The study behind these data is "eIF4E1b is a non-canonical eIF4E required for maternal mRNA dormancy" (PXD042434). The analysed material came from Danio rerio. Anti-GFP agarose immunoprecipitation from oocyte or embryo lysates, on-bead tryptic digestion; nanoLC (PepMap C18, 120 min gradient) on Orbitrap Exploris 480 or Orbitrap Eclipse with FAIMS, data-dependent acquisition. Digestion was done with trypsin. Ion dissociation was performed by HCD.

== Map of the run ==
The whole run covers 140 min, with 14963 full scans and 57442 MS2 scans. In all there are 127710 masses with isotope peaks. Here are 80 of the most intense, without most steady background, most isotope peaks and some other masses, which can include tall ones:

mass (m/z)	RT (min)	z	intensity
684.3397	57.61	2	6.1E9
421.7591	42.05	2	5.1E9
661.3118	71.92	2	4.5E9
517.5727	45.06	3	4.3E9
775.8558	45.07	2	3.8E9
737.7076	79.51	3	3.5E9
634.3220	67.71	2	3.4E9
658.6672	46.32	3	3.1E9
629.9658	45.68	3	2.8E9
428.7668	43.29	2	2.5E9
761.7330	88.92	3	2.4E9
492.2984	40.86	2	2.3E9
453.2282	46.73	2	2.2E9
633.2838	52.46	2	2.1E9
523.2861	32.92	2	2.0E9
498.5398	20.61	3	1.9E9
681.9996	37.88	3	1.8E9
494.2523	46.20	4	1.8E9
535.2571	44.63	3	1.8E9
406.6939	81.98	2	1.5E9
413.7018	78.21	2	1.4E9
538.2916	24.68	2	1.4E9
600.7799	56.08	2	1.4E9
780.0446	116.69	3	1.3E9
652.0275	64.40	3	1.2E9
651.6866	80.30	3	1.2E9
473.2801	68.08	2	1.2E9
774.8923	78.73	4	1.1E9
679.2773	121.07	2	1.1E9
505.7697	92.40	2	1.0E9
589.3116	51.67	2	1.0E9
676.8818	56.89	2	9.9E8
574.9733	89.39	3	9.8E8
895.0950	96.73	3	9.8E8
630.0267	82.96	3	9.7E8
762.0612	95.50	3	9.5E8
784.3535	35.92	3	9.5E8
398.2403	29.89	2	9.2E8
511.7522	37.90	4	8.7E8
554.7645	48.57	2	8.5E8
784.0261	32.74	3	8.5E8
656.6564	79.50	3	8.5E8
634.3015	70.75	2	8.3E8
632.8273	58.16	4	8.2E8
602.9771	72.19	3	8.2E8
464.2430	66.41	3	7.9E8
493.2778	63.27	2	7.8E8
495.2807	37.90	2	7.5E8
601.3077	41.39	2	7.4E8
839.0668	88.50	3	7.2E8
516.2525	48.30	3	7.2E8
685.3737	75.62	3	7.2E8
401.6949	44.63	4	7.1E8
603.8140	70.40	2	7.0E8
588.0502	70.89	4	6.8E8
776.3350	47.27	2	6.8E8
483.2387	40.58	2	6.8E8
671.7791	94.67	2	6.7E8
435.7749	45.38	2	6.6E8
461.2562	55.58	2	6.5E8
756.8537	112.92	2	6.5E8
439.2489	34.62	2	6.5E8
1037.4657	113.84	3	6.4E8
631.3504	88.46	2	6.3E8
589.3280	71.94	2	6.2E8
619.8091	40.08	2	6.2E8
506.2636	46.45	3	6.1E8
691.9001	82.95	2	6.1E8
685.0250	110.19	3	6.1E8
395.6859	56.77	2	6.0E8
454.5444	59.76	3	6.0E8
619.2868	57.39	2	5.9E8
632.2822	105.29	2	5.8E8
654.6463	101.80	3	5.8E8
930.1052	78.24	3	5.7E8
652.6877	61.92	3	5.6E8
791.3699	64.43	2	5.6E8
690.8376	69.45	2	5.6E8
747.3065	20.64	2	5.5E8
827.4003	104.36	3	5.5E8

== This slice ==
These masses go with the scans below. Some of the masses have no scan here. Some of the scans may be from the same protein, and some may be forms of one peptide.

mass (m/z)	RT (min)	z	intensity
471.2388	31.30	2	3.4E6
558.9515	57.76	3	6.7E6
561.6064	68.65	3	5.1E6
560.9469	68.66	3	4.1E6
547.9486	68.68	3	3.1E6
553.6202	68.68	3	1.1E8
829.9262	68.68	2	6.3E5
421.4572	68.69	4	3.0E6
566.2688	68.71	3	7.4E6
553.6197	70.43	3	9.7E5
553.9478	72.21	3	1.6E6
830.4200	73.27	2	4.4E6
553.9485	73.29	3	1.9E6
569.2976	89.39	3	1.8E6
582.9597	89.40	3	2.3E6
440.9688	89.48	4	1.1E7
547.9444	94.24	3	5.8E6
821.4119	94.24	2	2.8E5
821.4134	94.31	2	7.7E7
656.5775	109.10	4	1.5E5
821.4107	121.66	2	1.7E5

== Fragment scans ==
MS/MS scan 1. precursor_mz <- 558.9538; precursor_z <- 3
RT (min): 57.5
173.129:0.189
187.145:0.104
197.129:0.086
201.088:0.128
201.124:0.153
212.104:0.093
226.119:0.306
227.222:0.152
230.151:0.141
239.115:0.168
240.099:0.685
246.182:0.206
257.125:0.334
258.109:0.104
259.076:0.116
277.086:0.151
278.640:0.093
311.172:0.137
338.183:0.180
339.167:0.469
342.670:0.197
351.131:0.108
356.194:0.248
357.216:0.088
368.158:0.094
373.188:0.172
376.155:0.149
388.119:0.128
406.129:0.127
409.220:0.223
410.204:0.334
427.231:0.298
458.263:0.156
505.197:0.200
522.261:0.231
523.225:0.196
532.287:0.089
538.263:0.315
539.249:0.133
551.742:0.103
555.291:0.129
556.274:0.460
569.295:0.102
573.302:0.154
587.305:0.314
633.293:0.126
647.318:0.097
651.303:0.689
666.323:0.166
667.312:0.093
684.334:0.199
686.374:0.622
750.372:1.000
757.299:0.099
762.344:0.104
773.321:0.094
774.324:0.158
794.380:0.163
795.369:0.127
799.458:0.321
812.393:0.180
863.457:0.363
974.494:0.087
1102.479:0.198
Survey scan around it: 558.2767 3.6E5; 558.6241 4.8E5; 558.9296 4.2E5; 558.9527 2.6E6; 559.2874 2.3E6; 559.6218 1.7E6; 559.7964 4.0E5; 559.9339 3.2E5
Peak assignments: internal-AE (201.088), b2-H2O (239.115), b2-NH3 (240.099), y2 (246.182), b2 (257.125), internal-EQ (258.109), internal-EM(ox)-H2O (259.076), internal-EM(ox) (277.086), b3-H2O (338.183), b3-NH3 (339.167), b3 (356.194), y3-H2O (357.216), internal-VEM(ox) (376.155), internal-EM(ox)E-H2O (388.119), internal-EM(ox)E (406.129), b4-H2O (409.220), b4-NH3 (410.204), b4 (427.231), y4-CH4SO (458.263), internal-VEM(ox)E (505.197), y4 (522.261), b5-H2O (538.263), b5-NH3 (539.249), b5 (556.274), y5-CH4SO (587.305), y5-H2O (633.293), y5 (651.303), b6-H2O (666.323), b6-NH3 (667.312), b6 (684.334), y6-CH4SO (686.374), y6 (750.372), b7-H2O (794.380), b7-NH3 (795.369), y7-CH4SO (799.458), b7 (812.393), y7 (863.457), y8-NH3 (974.494)
Assignment: QQVAEQQLVEM(ox)EVK - 99%

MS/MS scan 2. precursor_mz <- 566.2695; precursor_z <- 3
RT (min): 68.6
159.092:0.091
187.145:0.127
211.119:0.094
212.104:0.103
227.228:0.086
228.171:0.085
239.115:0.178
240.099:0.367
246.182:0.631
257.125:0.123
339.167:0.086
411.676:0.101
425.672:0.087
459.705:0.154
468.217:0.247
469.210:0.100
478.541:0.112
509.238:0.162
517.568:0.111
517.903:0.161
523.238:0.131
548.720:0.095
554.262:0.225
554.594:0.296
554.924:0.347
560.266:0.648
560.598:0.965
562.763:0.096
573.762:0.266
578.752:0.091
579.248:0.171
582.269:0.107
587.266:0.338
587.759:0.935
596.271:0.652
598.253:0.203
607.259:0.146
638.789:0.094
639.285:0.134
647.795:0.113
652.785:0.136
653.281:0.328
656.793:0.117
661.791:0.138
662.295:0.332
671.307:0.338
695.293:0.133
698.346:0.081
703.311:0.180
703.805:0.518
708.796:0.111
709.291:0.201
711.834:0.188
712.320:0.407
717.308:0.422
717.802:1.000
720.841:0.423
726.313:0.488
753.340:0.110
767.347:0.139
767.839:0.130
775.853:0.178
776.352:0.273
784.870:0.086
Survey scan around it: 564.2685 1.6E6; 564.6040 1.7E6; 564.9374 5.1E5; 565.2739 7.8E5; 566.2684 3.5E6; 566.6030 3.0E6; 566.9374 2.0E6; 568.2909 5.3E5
Peak assignments: none
Assignment: no confident match

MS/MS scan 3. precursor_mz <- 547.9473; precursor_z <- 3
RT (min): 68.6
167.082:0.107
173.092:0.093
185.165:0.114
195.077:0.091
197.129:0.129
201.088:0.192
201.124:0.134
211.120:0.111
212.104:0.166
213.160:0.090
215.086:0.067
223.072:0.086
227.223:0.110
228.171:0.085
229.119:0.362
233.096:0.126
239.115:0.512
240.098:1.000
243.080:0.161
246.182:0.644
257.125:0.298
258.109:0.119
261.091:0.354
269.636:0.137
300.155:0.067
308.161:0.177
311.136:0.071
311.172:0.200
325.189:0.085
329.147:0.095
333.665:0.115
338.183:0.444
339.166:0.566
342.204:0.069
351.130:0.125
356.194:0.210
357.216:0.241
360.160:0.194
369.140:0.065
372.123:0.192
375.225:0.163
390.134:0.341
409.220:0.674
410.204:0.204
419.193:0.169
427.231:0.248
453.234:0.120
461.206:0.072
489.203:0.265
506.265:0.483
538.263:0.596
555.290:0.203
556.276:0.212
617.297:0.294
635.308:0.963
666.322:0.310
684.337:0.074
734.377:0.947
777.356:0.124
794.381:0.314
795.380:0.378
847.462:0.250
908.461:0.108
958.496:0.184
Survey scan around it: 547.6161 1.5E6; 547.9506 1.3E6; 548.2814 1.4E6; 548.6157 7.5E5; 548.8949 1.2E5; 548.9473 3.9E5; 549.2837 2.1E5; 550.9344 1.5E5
Peak assignments: internal-AE-CO (173.092), internal-LV-CO (185.165), internal-AE (201.088), internal-VE-CO (201.124), a2 (212.104), internal-LV (213.160), b2-NH3 (223.072), y2-H2O (228.171), internal-VE (229.119), internal-EM-CO (233.096), b2 (240.098), internal-EM-H2O (243.080), y2 (246.182), internal-QQ (257.125), internal-EQ (258.109), internal-EM (261.091), internal-VAE (300.155), internal-AEQ-H2O (311.136), a3 (311.172), internal-AEQ (329.147), b3 (339.166), internal-LVE (342.204), y3-H2O (357.216), internal-VEM (360.160), internal-EME-H2O (372.123), y3 (375.225), internal-EME (390.134), b4 (410.204), internal-VEME (489.203), y4 (506.265), y5-H2O (617.297), y5 (635.308), y6 (734.377), b7-H2O (777.356), y7 (847.462), y8-NH3 (958.496)
Assignment: (pyro)-QQVAEQQLVEMEVK - 90%

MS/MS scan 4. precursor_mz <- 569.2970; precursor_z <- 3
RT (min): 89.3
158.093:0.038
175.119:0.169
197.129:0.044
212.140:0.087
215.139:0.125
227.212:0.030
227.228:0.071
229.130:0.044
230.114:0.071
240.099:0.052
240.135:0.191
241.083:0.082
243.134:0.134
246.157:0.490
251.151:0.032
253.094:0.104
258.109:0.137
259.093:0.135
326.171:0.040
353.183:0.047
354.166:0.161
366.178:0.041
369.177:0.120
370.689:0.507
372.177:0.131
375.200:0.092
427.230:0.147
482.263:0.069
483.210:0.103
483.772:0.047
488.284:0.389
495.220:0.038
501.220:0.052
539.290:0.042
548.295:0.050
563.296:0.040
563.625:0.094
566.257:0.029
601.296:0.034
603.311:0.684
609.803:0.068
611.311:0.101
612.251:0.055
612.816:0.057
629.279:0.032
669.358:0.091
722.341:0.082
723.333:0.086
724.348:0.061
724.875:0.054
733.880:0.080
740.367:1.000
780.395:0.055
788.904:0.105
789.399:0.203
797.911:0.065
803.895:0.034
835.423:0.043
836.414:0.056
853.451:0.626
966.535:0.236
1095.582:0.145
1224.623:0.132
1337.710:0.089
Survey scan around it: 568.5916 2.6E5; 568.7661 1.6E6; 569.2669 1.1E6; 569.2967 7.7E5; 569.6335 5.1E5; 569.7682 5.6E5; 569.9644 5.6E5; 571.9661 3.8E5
Peak assignments: y1-NH3 (158.093), y1 (175.119), a2 (212.140), internal-EL-CO (215.139), y2-NH3 (229.130), b2 (240.135), internal-Q(-nh3)E (241.083), internal-EL (243.134), y2 (246.157), internal-LH (251.151), internal-HD (253.094), internal-EE (259.093), internal-Q(-nh3)EL (354.166), internal-LHD (366.178), b3 (369.177), y6 2+ (370.689), internal-ELE (372.177), y3 (375.200), y7 2+ (427.230), b4 (482.263), internal-Q(-nh3)ELE (483.210), y8 2+ (483.772), y4 (488.284), internal-HDLE (495.220), internal-ELEE (501.220), y9-H2O 2+ (539.290), y9 2+ (548.295), p-H2O 3+ (563.296), p-NH3 3+ (563.625), b10-NH3 2+ (601.296), y5 (603.311), b10 2+ (609.803), b5 (611.311), y10 2+ (612.816), y11 2+ (669.358), b6-H2O (722.341), y12-H2O 2+ (724.875), y12 2+ (733.880), y6 (740.367), y13-H2O 2+ (780.395), y13 2+ (789.399), b7-H2O (835.423), y7 (853.451), y8 (966.535), y9 (1095.582), y10 (1224.623), y11 (1337.710)
Assignment: KQ(-nh3)ELEEILHDLEAR - 65%; or anything else - 35%

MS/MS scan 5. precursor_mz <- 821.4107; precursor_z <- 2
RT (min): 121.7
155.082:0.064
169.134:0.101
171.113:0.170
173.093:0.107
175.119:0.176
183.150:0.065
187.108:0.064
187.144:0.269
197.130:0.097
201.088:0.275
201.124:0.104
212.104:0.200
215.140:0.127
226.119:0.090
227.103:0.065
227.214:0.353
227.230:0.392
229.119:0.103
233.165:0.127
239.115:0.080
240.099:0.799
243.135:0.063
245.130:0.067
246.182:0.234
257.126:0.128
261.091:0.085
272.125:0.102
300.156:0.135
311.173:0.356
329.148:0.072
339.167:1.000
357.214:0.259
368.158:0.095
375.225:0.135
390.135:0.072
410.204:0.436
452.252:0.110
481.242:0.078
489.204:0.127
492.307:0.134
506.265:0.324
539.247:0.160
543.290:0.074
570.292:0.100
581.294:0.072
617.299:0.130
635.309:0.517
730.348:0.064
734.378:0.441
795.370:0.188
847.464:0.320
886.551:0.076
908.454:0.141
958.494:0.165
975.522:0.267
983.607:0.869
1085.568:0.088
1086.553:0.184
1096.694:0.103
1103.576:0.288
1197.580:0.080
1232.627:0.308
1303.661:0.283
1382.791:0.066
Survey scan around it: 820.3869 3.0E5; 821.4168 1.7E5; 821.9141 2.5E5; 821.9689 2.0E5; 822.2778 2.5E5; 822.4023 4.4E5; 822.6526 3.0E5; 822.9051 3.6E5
Same neutral mass as scan 3, at another charge, but 53 min later. The peaks in common include that scan's b3, b4, y2, y3, y4, y5, y6 and y7.
Peak assignments: internal-VA (171.113), internal-AE-CO (173.093), internal-AE (201.088), internal-VE-CO (201.124), a2 (212.104), internal-VE (229.119), b2 (240.099), y2 (246.182), internal-QQ (257.126), internal-EM (261.091), internal-VAE (300.156), a3 (311.173), internal-AEQ (329.148), b3 (339.167), y3-H2O (357.214), y3 (375.225), internal-EME (390.135), b4 (410.204), internal-VEME (489.204), y4 (506.265), b5 (539.247), y9-H2O 2+ (543.290), y5-H2O (617.299), y5 (635.309), y6 (734.378), b7 (795.370), y7 (847.464), b8 (908.454), y8-NH3 (958.494), y8 (975.522), y9-H2O (1085.568), y9-NH3 (1086.553), y9 (1103.576), y10 (1232.627), y11 (1303.661)
Assignment: (pyro)-QQVAEQQLVEMEVK - 99%

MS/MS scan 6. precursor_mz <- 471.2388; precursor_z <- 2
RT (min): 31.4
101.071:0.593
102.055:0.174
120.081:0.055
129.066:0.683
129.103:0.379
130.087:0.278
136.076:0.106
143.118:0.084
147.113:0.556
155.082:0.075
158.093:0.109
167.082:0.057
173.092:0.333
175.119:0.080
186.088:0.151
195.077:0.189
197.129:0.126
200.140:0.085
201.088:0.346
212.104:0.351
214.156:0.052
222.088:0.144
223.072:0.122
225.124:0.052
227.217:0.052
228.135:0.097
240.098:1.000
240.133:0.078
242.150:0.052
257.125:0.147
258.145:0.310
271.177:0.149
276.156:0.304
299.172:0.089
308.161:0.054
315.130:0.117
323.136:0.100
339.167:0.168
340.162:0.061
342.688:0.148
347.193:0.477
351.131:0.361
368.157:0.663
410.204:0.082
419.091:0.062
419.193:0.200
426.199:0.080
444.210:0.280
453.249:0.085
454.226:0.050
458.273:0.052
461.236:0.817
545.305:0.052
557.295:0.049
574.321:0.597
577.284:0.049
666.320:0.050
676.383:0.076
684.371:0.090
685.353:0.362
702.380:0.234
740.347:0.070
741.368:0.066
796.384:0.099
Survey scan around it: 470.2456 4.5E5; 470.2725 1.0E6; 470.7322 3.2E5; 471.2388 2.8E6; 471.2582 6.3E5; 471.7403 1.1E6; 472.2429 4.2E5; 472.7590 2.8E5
Peak assignments: Imm-Q (101.071), Imm-E (102.055), y1-H2O (129.103), y1-NH3 (130.087), y1 (147.113), internal-NA-CO (158.093), internal-AE-CO (173.092), internal-NA (186.088), internal-LN-CO (200.140), internal-AE (201.088), a2 (212.104), internal-QL-CO (214.156), b2-H2O (222.088), b2-NH3 (223.072), internal-LN (228.135), b2 (240.098), internal-QL (242.150), internal-QQ (257.125), y2-H2O (258.145), y2 (276.156), internal-LNA (299.172), internal-NAE (315.130), a3 (340.162), y6-H2O 2+ (342.688), y3 (347.193), b3-NH3 (351.131), b3 (368.157), y4-NH3 (444.210), y4 (461.236), y5-NH3 (557.295), y5 (574.321), b6 (666.320), y6-H2O (684.371), y6-NH3 (685.353), y6 (702.380)
Assignment: (pyro)-QQQLNAEK - 99%

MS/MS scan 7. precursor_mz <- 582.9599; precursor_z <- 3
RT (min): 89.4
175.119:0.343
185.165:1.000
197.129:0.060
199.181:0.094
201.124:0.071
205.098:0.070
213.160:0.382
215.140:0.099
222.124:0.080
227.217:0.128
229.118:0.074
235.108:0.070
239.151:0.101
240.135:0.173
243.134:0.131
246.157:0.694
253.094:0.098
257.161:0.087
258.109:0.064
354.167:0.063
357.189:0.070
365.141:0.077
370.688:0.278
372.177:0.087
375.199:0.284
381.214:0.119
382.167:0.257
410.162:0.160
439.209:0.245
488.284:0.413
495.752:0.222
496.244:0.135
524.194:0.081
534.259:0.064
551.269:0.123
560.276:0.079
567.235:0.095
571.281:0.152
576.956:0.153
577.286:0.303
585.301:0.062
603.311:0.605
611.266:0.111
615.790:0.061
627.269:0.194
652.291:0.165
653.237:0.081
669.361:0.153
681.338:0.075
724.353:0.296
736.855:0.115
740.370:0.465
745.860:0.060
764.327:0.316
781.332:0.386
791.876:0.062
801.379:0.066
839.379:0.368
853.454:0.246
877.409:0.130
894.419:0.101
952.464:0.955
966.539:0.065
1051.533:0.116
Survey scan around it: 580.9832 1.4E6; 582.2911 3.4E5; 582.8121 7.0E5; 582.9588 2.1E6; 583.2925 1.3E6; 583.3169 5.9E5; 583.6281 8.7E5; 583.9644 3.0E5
Peak assignments: y1 (175.119), internal-DL-CO (201.124), internal-EL-CO (215.140), internal-DL (229.118), b2-H2O (239.151), b2-NH3 (240.135), internal-EL (243.134), y2 (246.157), internal-HD (253.094), b2 (257.161), internal-QE (258.109), y3-H2O (357.189), y6 2+ (370.688), y3 (375.199), b6-H2O 2+ (382.167), y4 (488.284), internal-QELE(al) (524.194), p-H2O 3+ (576.956), p-NH3 3+ (577.286), y5-H2O (585.301), y5 (603.311), y10-H2O 2+ (615.790), b5 (652.291), y11 2+ (681.338), y12-H2O 2+ (736.855), y6 (740.370), y12 2+ (745.860), b6 (781.332), y13-NH3 2+ (801.379), y7 (853.454), b7 (894.419), y8 (966.539)
Assignment: KQELEEILHDLEAR and an aluminium ion in place of three protons (+23.958 Da), position not fixed by the fragments - 90%

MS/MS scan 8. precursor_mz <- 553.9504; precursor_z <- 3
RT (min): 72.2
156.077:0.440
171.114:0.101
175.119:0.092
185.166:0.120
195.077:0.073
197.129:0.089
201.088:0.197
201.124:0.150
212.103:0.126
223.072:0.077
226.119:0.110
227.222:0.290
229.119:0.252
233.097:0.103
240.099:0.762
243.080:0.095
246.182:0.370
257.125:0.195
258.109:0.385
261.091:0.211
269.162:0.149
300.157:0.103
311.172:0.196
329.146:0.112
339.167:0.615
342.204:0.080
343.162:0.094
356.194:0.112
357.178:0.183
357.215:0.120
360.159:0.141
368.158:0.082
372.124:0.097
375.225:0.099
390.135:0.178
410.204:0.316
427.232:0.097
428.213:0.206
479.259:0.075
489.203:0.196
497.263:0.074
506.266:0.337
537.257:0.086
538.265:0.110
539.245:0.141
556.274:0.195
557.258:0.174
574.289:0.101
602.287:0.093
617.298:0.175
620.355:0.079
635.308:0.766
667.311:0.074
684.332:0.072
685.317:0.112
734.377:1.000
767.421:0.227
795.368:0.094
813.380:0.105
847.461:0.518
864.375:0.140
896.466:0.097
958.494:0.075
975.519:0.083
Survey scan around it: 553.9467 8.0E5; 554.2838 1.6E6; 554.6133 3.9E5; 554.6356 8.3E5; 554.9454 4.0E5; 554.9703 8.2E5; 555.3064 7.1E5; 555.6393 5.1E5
Compared with scan 3, the neutral mass is about 18.01 Da heavier. The peaks in common include scan 3's y2, y3, y4, y5, y6 and y7. Moved by the same mass: that scan's b2 to 258.109, b3 to 357.178, b4 to 428.213.
Peak assignments: internal-VA (171.114), internal-AE (201.088), internal-VE-CO (201.124), internal-VE (229.119), internal-EM-CO (233.097), b2-H2O (240.099), internal-EM-H2O (243.080), y2 (246.182), internal-QQ (257.125), b2 (258.109), internal-EM (261.091), internal-VAE (300.157), internal-AEQ (329.146), b3-H2O (339.167), internal-LVE (342.204), b3 (357.178), y3-H2O (357.215), internal-VEM (360.159), internal-EME-H2O (372.124), y3 (375.225), internal-EME (390.135), b4-H2O (410.204), b4 (428.213), y8-H2O 2+ (479.259), internal-VEME (489.203), y4 (506.266), b5-H2O (539.245), b5 (557.258), y5-H2O (617.298), y5 (635.308), b6-H2O (667.311), b6 (685.317), y6 (734.377), b7-H2O (795.368), b7 (813.380), y7 (847.461), y8-NH3 (958.494), y8 (975.519)
Assignment: Q(deam)QVAEQQLVEMEVK - 95%

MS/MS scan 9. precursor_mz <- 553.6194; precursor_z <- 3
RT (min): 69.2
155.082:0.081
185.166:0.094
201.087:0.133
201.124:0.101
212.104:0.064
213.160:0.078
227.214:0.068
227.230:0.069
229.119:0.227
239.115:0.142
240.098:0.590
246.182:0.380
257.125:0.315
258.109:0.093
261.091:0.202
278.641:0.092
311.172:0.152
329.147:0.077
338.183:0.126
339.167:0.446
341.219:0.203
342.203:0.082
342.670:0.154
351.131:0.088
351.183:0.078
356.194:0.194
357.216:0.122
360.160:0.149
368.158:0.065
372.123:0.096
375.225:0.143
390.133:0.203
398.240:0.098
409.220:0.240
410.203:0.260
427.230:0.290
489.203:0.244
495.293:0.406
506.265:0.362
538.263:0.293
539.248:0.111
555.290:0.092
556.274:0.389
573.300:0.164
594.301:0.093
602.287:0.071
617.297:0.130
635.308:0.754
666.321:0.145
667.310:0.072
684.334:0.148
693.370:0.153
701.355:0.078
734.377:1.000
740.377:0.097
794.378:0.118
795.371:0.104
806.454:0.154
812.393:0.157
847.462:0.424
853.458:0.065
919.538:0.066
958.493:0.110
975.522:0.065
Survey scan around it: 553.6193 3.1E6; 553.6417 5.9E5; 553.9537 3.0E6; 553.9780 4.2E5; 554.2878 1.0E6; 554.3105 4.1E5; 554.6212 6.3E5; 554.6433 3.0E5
Compared with scan 8, the neutral mass is about 0.99 Da lighter. The peaks in common include that scan's y2, y3, y4, y5, y6, y7 and y8. Shifted by that mass: that scan's b3 to 356.194, b4 to 427.230, b5 to 556.274, b6 to 684.334, b7 to 812.393.
Peak assignments: internal-LV-CO (185.166), internal-AE (201.087), internal-VE-CO (201.124), internal-LV (213.160), internal-VE (229.119), b2-H2O (239.115), b2-NH3 (240.098), y2 (246.182), b2 (257.125), internal-EQ (258.109), internal-EM (261.091), internal-AEQ (329.147), b3-H2O (338.183), b3-NH3 (339.167), internal-LVE (342.203), b3 (356.194), y3-H2O (357.216), internal-VEM (360.160), internal-EME-H2O (372.123), y3 (375.225), internal-EME (390.133), b4-H2O (409.220), b4-NH3 (410.203), b4 (427.230), internal-VEME (489.203), y4 (506.265), b5-H2O (538.263), b5-NH3 (539.248), b5 (556.274), y5-H2O (617.297), y5 (635.308), b6-H2O (666.321), b6-NH3 (667.310), b6 (684.334), y6 (734.377), b7-H2O (794.378), b7-NH3 (795.371), b7 (812.393), y7 (847.462), y8-NH3 (958.493), y8 (975.522)
Assignment: QQVAEQQLVEMEVK - 99%
Likely also present: SQGAHLVLLNMPGPPK/3 at m/z 553.64, with y3 (341.219), y4 (398.240), y5 (495.293), b6 (594.301), b7 (693.370), y7 (740.377), b8 (806.454), y8 (853.458), b9 (919.538)

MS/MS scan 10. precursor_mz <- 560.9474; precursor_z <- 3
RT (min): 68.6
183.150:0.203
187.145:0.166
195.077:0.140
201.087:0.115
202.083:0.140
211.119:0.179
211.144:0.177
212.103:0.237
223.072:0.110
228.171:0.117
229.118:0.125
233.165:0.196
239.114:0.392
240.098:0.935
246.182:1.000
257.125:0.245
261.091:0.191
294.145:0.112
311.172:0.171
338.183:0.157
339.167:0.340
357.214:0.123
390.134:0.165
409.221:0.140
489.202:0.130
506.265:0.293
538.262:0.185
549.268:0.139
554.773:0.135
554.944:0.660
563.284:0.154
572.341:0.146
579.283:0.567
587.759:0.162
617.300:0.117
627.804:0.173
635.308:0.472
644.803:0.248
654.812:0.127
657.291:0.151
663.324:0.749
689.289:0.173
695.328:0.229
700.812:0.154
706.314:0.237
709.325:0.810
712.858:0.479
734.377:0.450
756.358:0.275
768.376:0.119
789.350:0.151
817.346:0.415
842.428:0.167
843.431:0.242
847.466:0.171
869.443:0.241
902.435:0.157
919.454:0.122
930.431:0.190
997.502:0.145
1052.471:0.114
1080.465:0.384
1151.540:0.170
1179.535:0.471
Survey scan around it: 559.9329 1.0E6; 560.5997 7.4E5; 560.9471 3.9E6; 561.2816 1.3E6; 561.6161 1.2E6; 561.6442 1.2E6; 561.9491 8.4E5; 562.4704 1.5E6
Compared with scan 9, the neutral mass is about 21.98 Da heavier. Recurring here: scan 9's b2, y2 and y4. Shifted by that mass: that scan's y5 to 657.291, y6 to 756.358, y7 to 869.443, y8 to 997.502.
Peak assignments: internal-AE (201.087), y2-H2O (228.171), internal-EV (229.118), b2-H2O (239.114), b2-NH3 (240.098), y2 (246.182), b2 (257.125), internal-ME (261.091), b3-H2O (338.183), b3-NH3 (339.167), y3-H2O (357.214), b4-H2O (409.221), y4 (506.265), b5-H2O (538.262), y9-NH3 2+ (554.773), p-H2O 3+ (554.944), y9 2+ (563.284), y10 2+ (627.804), y11-NH3 2+ (654.812), y5 (657.291), y11 2+ (663.324), y12 2+ (712.858), y6 (756.358), y13-NH3 2+ (768.376), y7 (869.443), y8 (997.502)
Assignment: QQVAEQQLVEMEVK + a sodium ion in place of a proton (+21.982 Da) (site open) - 90%

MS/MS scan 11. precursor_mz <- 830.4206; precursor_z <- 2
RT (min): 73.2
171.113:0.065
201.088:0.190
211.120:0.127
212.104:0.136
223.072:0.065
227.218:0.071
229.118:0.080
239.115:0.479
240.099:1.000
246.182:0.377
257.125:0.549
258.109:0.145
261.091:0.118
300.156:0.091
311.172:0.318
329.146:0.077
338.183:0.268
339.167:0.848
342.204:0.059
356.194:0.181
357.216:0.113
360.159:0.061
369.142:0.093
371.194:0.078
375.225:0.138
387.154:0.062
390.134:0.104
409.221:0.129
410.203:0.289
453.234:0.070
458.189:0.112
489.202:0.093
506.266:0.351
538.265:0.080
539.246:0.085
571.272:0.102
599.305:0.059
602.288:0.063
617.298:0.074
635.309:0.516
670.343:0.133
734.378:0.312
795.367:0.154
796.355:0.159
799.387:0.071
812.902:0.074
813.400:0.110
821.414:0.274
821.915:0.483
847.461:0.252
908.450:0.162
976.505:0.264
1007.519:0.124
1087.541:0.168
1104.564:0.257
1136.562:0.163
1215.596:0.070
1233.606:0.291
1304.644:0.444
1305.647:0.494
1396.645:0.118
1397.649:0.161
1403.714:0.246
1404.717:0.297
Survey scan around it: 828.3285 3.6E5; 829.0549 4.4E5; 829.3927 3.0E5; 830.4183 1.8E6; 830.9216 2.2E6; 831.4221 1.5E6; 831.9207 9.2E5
Same neutral mass as scan 8, in a different charge state. A modification may sit on another residue here, which would move the fragments between the two sites. Recurring here: that scan's y2, y3, y4, y5, y6 and y7.
Peak assignments: internal-VA (171.113), internal-AE (201.088), internal-VE (229.118), b2-H2O (239.115), b2-NH3 (240.099), y2 (246.182), b2 (257.125), internal-EQ (258.109), internal-EM (261.091), internal-VAE (300.156), internal-AEQ (329.146), b3-H2O (338.183), b3-NH3 (339.167), internal-Q(deam)LV (342.204), b3 (356.194), y3-H2O (357.216), internal-VEM (360.159), internal-EQQ(deam)-H2O (369.142), internal-QQ(deam)L (371.194), y3 (375.225), internal-EQQ(deam) (387.154), internal-EME (390.134), b4-H2O (409.221), b4-NH3 (410.203), internal-AEQQ(deam) (458.189), internal-VEME (489.202), y4 (506.266), b5-H2O (538.265), b5-NH3 (539.246), y5 (635.309), y6 (734.378), b7-H2O (795.367), b7-NH3 (796.355), p-H2O 2+ (821.414), p-H2O 2+ isotope (821.915), y7 (847.461), b8-H2O (908.450), y8 (976.505), b9-H2O (1007.519), y9-NH3 (1087.541), y9 (1104.564), b10-H2O (1136.562), y10-H2O (1215.596), y10 (1233.606), y11 (1304.644), y11 isotope (1305.647), b12-H2O (1396.645), b12-H2O isotope (1397.649), y12 (1403.714), y12 isotope (1404.717)
Assignment: QQVAEQQ(deam)LVEMEVK - 98%

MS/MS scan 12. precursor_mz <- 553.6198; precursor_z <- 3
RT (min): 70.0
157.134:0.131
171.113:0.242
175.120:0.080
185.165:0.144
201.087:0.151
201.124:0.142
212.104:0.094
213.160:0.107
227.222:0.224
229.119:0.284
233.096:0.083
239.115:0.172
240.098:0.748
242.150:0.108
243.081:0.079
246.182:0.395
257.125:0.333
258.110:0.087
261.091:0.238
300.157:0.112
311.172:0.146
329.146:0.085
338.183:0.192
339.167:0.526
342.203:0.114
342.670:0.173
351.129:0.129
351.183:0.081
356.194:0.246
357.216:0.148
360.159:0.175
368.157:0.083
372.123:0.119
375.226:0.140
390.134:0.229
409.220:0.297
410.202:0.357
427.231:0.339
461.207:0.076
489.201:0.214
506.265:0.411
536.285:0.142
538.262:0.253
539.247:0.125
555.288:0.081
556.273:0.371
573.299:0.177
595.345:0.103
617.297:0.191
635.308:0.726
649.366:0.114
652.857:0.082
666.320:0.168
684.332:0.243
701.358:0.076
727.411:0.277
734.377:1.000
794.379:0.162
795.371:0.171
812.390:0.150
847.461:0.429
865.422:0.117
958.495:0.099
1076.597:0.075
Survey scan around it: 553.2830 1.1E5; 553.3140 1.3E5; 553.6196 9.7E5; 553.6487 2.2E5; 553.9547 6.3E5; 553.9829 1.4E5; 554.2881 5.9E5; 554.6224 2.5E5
Same precursor as scan 9. The peaks in common include that scan's b6, b7, y2, y3, y4, y5, y6 and y7.
Peak assignments: internal-VA (171.113), internal-LV-CO (185.165), internal-AE (201.087), internal-VE-CO (201.124), internal-LV (213.160), internal-VE (229.119), internal-EM-CO (233.096), b2-H2O (239.115), b2-NH3 (240.098), internal-QL (242.150), internal-EM-H2O (243.081), y2 (246.182), b2 (257.125), internal-EQ (258.110), internal-EM (261.091), internal-VAE (300.157), internal-AEQ (329.146), b3-H2O (338.183), b3-NH3 (339.167), internal-LVE (342.203), b3 (356.194), y3-H2O (357.216), internal-VEM (360.159), internal-EME-H2O (372.123), y3 (375.226), internal-EME (390.134), b4-H2O (409.220), b4-NH3 (410.202), b4 (427.231), internal-VEME (489.201), y4 (506.265), b5-H2O (538.262), b5-NH3 (539.247), b5 (556.273), y5-H2O (617.297), y5 (635.308), b6-H2O (666.320), b6 (684.332), y6 (734.377), b7-H2O (794.379), b7-NH3 (795.371), b7 (812.390), y7 (847.461), y8-NH3 (958.495)
Assignment: QQVAEQQLVEMEVK - 99%

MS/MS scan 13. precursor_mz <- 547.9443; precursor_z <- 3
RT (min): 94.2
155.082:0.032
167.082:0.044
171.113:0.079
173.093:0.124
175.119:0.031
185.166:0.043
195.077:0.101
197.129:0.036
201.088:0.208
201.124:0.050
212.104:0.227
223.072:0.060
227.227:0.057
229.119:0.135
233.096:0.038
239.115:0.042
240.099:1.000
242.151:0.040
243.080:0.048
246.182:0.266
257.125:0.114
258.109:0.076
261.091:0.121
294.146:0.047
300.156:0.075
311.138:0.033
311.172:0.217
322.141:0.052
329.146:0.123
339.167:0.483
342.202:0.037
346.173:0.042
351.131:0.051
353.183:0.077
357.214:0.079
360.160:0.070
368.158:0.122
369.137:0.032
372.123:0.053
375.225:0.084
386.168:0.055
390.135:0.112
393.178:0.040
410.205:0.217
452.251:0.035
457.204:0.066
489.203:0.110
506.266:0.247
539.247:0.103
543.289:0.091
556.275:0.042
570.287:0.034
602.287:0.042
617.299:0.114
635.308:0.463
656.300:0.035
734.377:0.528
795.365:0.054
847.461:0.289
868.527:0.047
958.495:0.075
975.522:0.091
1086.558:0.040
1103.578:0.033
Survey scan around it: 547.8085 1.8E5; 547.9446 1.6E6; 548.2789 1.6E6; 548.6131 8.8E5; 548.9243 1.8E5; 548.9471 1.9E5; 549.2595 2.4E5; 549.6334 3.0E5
The same neutral mass as scan 5, at another charge, but 28 min earlier. Recurring here: that scan's y2, y3, y4, y5, y6, y7, y8 and y9.
Peak assignments: internal-VA (171.113), internal-AE-CO (173.093), internal-AE (201.088), internal-VE-CO (201.124), a2 (212.104), b2-NH3 (223.072), internal-VE (229.119), internal-EM-CO (233.096), b2 (240.099), internal-QL (242.151), internal-EM-H2O (243.080), y2 (246.182), internal-QQ (257.125), internal-EQ (258.109), internal-EM (261.091), internal-VAE (300.156), internal-AEQ-H2O (311.138), a3 (311.172), b3-NH3 (322.141), internal-AEQ (329.146), b3 (339.167), internal-LVE (342.202), y3-H2O (357.214), internal-VEM (360.160), internal-EQQ-H2O (368.158), internal-EME-H2O (372.123), y3 (375.225), internal-EQQ (386.168), internal-EME (390.135), b4-NH3 (393.178), b4 (410.205), internal-AEQQ (457.204), internal-VEME (489.203), y4 (506.266), b5 (539.247), y9-H2O 2+ (543.289), y5-H2O (617.299), y5 (635.308), y6 (734.377), b7 (795.365), y7 (847.461), y8-NH3 (958.495), y8 (975.522), y9-NH3 (1086.558), y9 (1103.578)
Assignment: (pyro)-QQVAEQQLVEMEVK - 99%

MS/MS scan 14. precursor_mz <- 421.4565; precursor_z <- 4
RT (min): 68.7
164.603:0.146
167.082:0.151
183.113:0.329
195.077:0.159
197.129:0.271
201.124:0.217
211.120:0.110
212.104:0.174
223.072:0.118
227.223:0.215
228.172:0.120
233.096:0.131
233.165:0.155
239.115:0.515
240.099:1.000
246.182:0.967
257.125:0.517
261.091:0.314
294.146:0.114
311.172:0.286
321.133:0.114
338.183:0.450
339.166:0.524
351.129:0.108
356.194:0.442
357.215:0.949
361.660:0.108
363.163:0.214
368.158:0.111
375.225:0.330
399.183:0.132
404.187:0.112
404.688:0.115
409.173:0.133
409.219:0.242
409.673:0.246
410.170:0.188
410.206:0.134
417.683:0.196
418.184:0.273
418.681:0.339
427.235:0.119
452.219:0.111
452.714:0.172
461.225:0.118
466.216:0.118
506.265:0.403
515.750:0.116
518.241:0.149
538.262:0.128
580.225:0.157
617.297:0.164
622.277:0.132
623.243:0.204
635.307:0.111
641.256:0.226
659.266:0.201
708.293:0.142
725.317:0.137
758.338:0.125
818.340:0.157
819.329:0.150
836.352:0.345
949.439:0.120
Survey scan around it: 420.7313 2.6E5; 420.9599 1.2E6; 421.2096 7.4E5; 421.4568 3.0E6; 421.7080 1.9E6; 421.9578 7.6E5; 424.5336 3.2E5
Relative to scan 12, the neutral mass is about 23.96 Da heavier. The peaks in common include that scan's b2, b3, b4, y2, y3, y4 and y5. Moved by the same mass: that scan's b5 to 580.225, b6 to 708.293, b7 to 836.352.
Peak assignments: y2-H2O (228.172), internal-EM-CO (233.096), b2-H2O (239.115), b2-NH3 (240.099), y2 (246.182), b2 (257.125), internal-EM (261.091), b3-H2O (338.183), b3-NH3 (339.166), b3 (356.194), y3-H2O (357.215), y3 (375.225), b4-H2O (409.219), b4-NH3 (410.206), b4 (427.235), y4 (506.265), b5 (580.225), y5-H2O (617.297), y5 (635.307), b6 (708.293), b7-H2O (818.340), b7-NH3 (819.329), b7 (836.352), b8 (949.439)
Assignment: QQVAEQQLVEMEVK + an aluminium ion in place of three protons (+23.958 Da) (site open) - 90%

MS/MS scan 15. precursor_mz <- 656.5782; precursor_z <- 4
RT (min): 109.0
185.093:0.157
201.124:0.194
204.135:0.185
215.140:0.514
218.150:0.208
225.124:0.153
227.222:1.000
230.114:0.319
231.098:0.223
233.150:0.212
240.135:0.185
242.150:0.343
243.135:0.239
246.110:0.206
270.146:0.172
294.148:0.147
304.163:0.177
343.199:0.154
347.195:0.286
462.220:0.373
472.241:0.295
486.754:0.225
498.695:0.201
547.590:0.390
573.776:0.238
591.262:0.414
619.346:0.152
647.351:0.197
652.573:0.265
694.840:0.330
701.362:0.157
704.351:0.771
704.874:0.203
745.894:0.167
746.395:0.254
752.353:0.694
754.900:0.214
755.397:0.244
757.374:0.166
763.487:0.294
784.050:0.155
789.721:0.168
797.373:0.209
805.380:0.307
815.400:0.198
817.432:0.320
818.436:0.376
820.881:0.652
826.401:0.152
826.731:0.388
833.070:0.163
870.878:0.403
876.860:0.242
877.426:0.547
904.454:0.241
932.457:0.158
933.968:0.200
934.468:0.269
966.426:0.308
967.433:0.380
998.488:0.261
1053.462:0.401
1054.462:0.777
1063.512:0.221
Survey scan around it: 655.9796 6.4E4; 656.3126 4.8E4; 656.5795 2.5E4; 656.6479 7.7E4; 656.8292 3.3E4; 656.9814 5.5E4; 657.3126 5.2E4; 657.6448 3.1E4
Peak assignments: b3-NH3 2+ (185.093), b2-NH3 (240.135), y2 (304.163), y13 3+ (547.590), y9 2+ (573.776), y11 2+ (694.840), y12 2+ (752.353), b6 (757.374), y19 3+ (789.721), y13 2+ (820.881), y14 2+ (877.426), y15 2+ (933.968), y15 2+ isotope (934.468), y16 2+ (998.488)
Assignment: KQELEEILHDLEARVEEEEER - 90%

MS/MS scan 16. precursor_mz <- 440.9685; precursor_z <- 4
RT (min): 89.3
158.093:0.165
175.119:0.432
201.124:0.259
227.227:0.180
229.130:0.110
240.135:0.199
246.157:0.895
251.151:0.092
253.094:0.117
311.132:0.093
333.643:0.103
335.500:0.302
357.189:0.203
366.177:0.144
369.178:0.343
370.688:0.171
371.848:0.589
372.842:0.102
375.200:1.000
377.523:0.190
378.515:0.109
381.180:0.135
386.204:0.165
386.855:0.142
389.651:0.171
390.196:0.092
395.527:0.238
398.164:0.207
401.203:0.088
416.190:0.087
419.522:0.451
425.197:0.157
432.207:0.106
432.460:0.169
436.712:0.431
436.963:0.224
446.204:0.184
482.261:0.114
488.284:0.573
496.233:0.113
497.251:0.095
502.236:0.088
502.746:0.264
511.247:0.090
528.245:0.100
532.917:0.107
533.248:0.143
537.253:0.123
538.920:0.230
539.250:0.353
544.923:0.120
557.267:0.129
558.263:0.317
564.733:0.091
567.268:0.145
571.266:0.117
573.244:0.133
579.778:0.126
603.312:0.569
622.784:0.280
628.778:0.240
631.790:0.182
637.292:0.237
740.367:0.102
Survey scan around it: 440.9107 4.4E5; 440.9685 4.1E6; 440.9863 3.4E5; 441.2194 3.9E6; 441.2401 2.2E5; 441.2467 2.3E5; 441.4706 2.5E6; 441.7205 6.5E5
Peak assignments: none
Assignment: unassigned

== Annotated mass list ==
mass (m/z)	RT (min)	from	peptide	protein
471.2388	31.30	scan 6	(pyro)-QQQLNAEK	myh9b
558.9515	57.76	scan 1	QQVAEQQLVEM(ox)EVK	myh9b
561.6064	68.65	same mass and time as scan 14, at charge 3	QQVAEQQLVEMEVK and an aluminium ion in place of three protons (+23.958 Da), position not fixed by the fragments	myh9b
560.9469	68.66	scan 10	QQVAEQQLVEMEVK with a sodium ion in place of a proton (+21.982 Da); the site is not settled	myh9b
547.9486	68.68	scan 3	(pyro)-QQVAEQQLVEMEVK	myh9b
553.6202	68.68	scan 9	QQVAEQQLVEMEVK	myh9b
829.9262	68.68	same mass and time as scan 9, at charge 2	QQVAEQQLVEMEVK	myh9b
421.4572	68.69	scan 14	QQVAEQQLVEMEVK with an aluminium ion in place of three protons (+23.958 Da) (unlocalised)	myh9b
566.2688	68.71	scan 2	unknown	-
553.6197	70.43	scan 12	QQVAEQQLVEMEVK	myh9b
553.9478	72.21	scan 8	Q(deam)QVAEQQLVEMEVK	myh9b
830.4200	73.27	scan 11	QQVAEQQ(deam)LVEMEVK	myh9b
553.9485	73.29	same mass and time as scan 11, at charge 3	QQVAEQQ(deam)LVEMEVK	myh9b
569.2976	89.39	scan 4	KQ(-nh3)ELEEILHDLEAR (uncertain)	myh9b, if the peptide is right
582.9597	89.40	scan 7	KQELEEILHDLEAR and an aluminium ion in place of three protons (+23.958 Da), position not fixed by the fragments	myh9b
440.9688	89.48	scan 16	unknown	-
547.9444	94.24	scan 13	(pyro)-QQVAEQQLVEMEVK	myh9b
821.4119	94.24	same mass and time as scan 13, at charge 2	(pyro)-QQVAEQQLVEMEVK	myh9b
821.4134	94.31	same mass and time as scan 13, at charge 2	(pyro)-QQVAEQQLVEMEVK	myh9b
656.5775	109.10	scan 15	KQELEEILHDLEARVEEEEER	myh9b
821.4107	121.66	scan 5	(pyro)-QQVAEQQLVEMEVK	myh9b

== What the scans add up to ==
- Scans 1, 3, 5, 6, 7, 8, 9, 10, 11, 12, 13, 14 and 15: 4 peptides of Myosin-9 isoform X1 (myh9b, A0AC58J082). These scans cover residues 864-885 and 913-933 of its 1960 residues. Scan 4 may belong here too.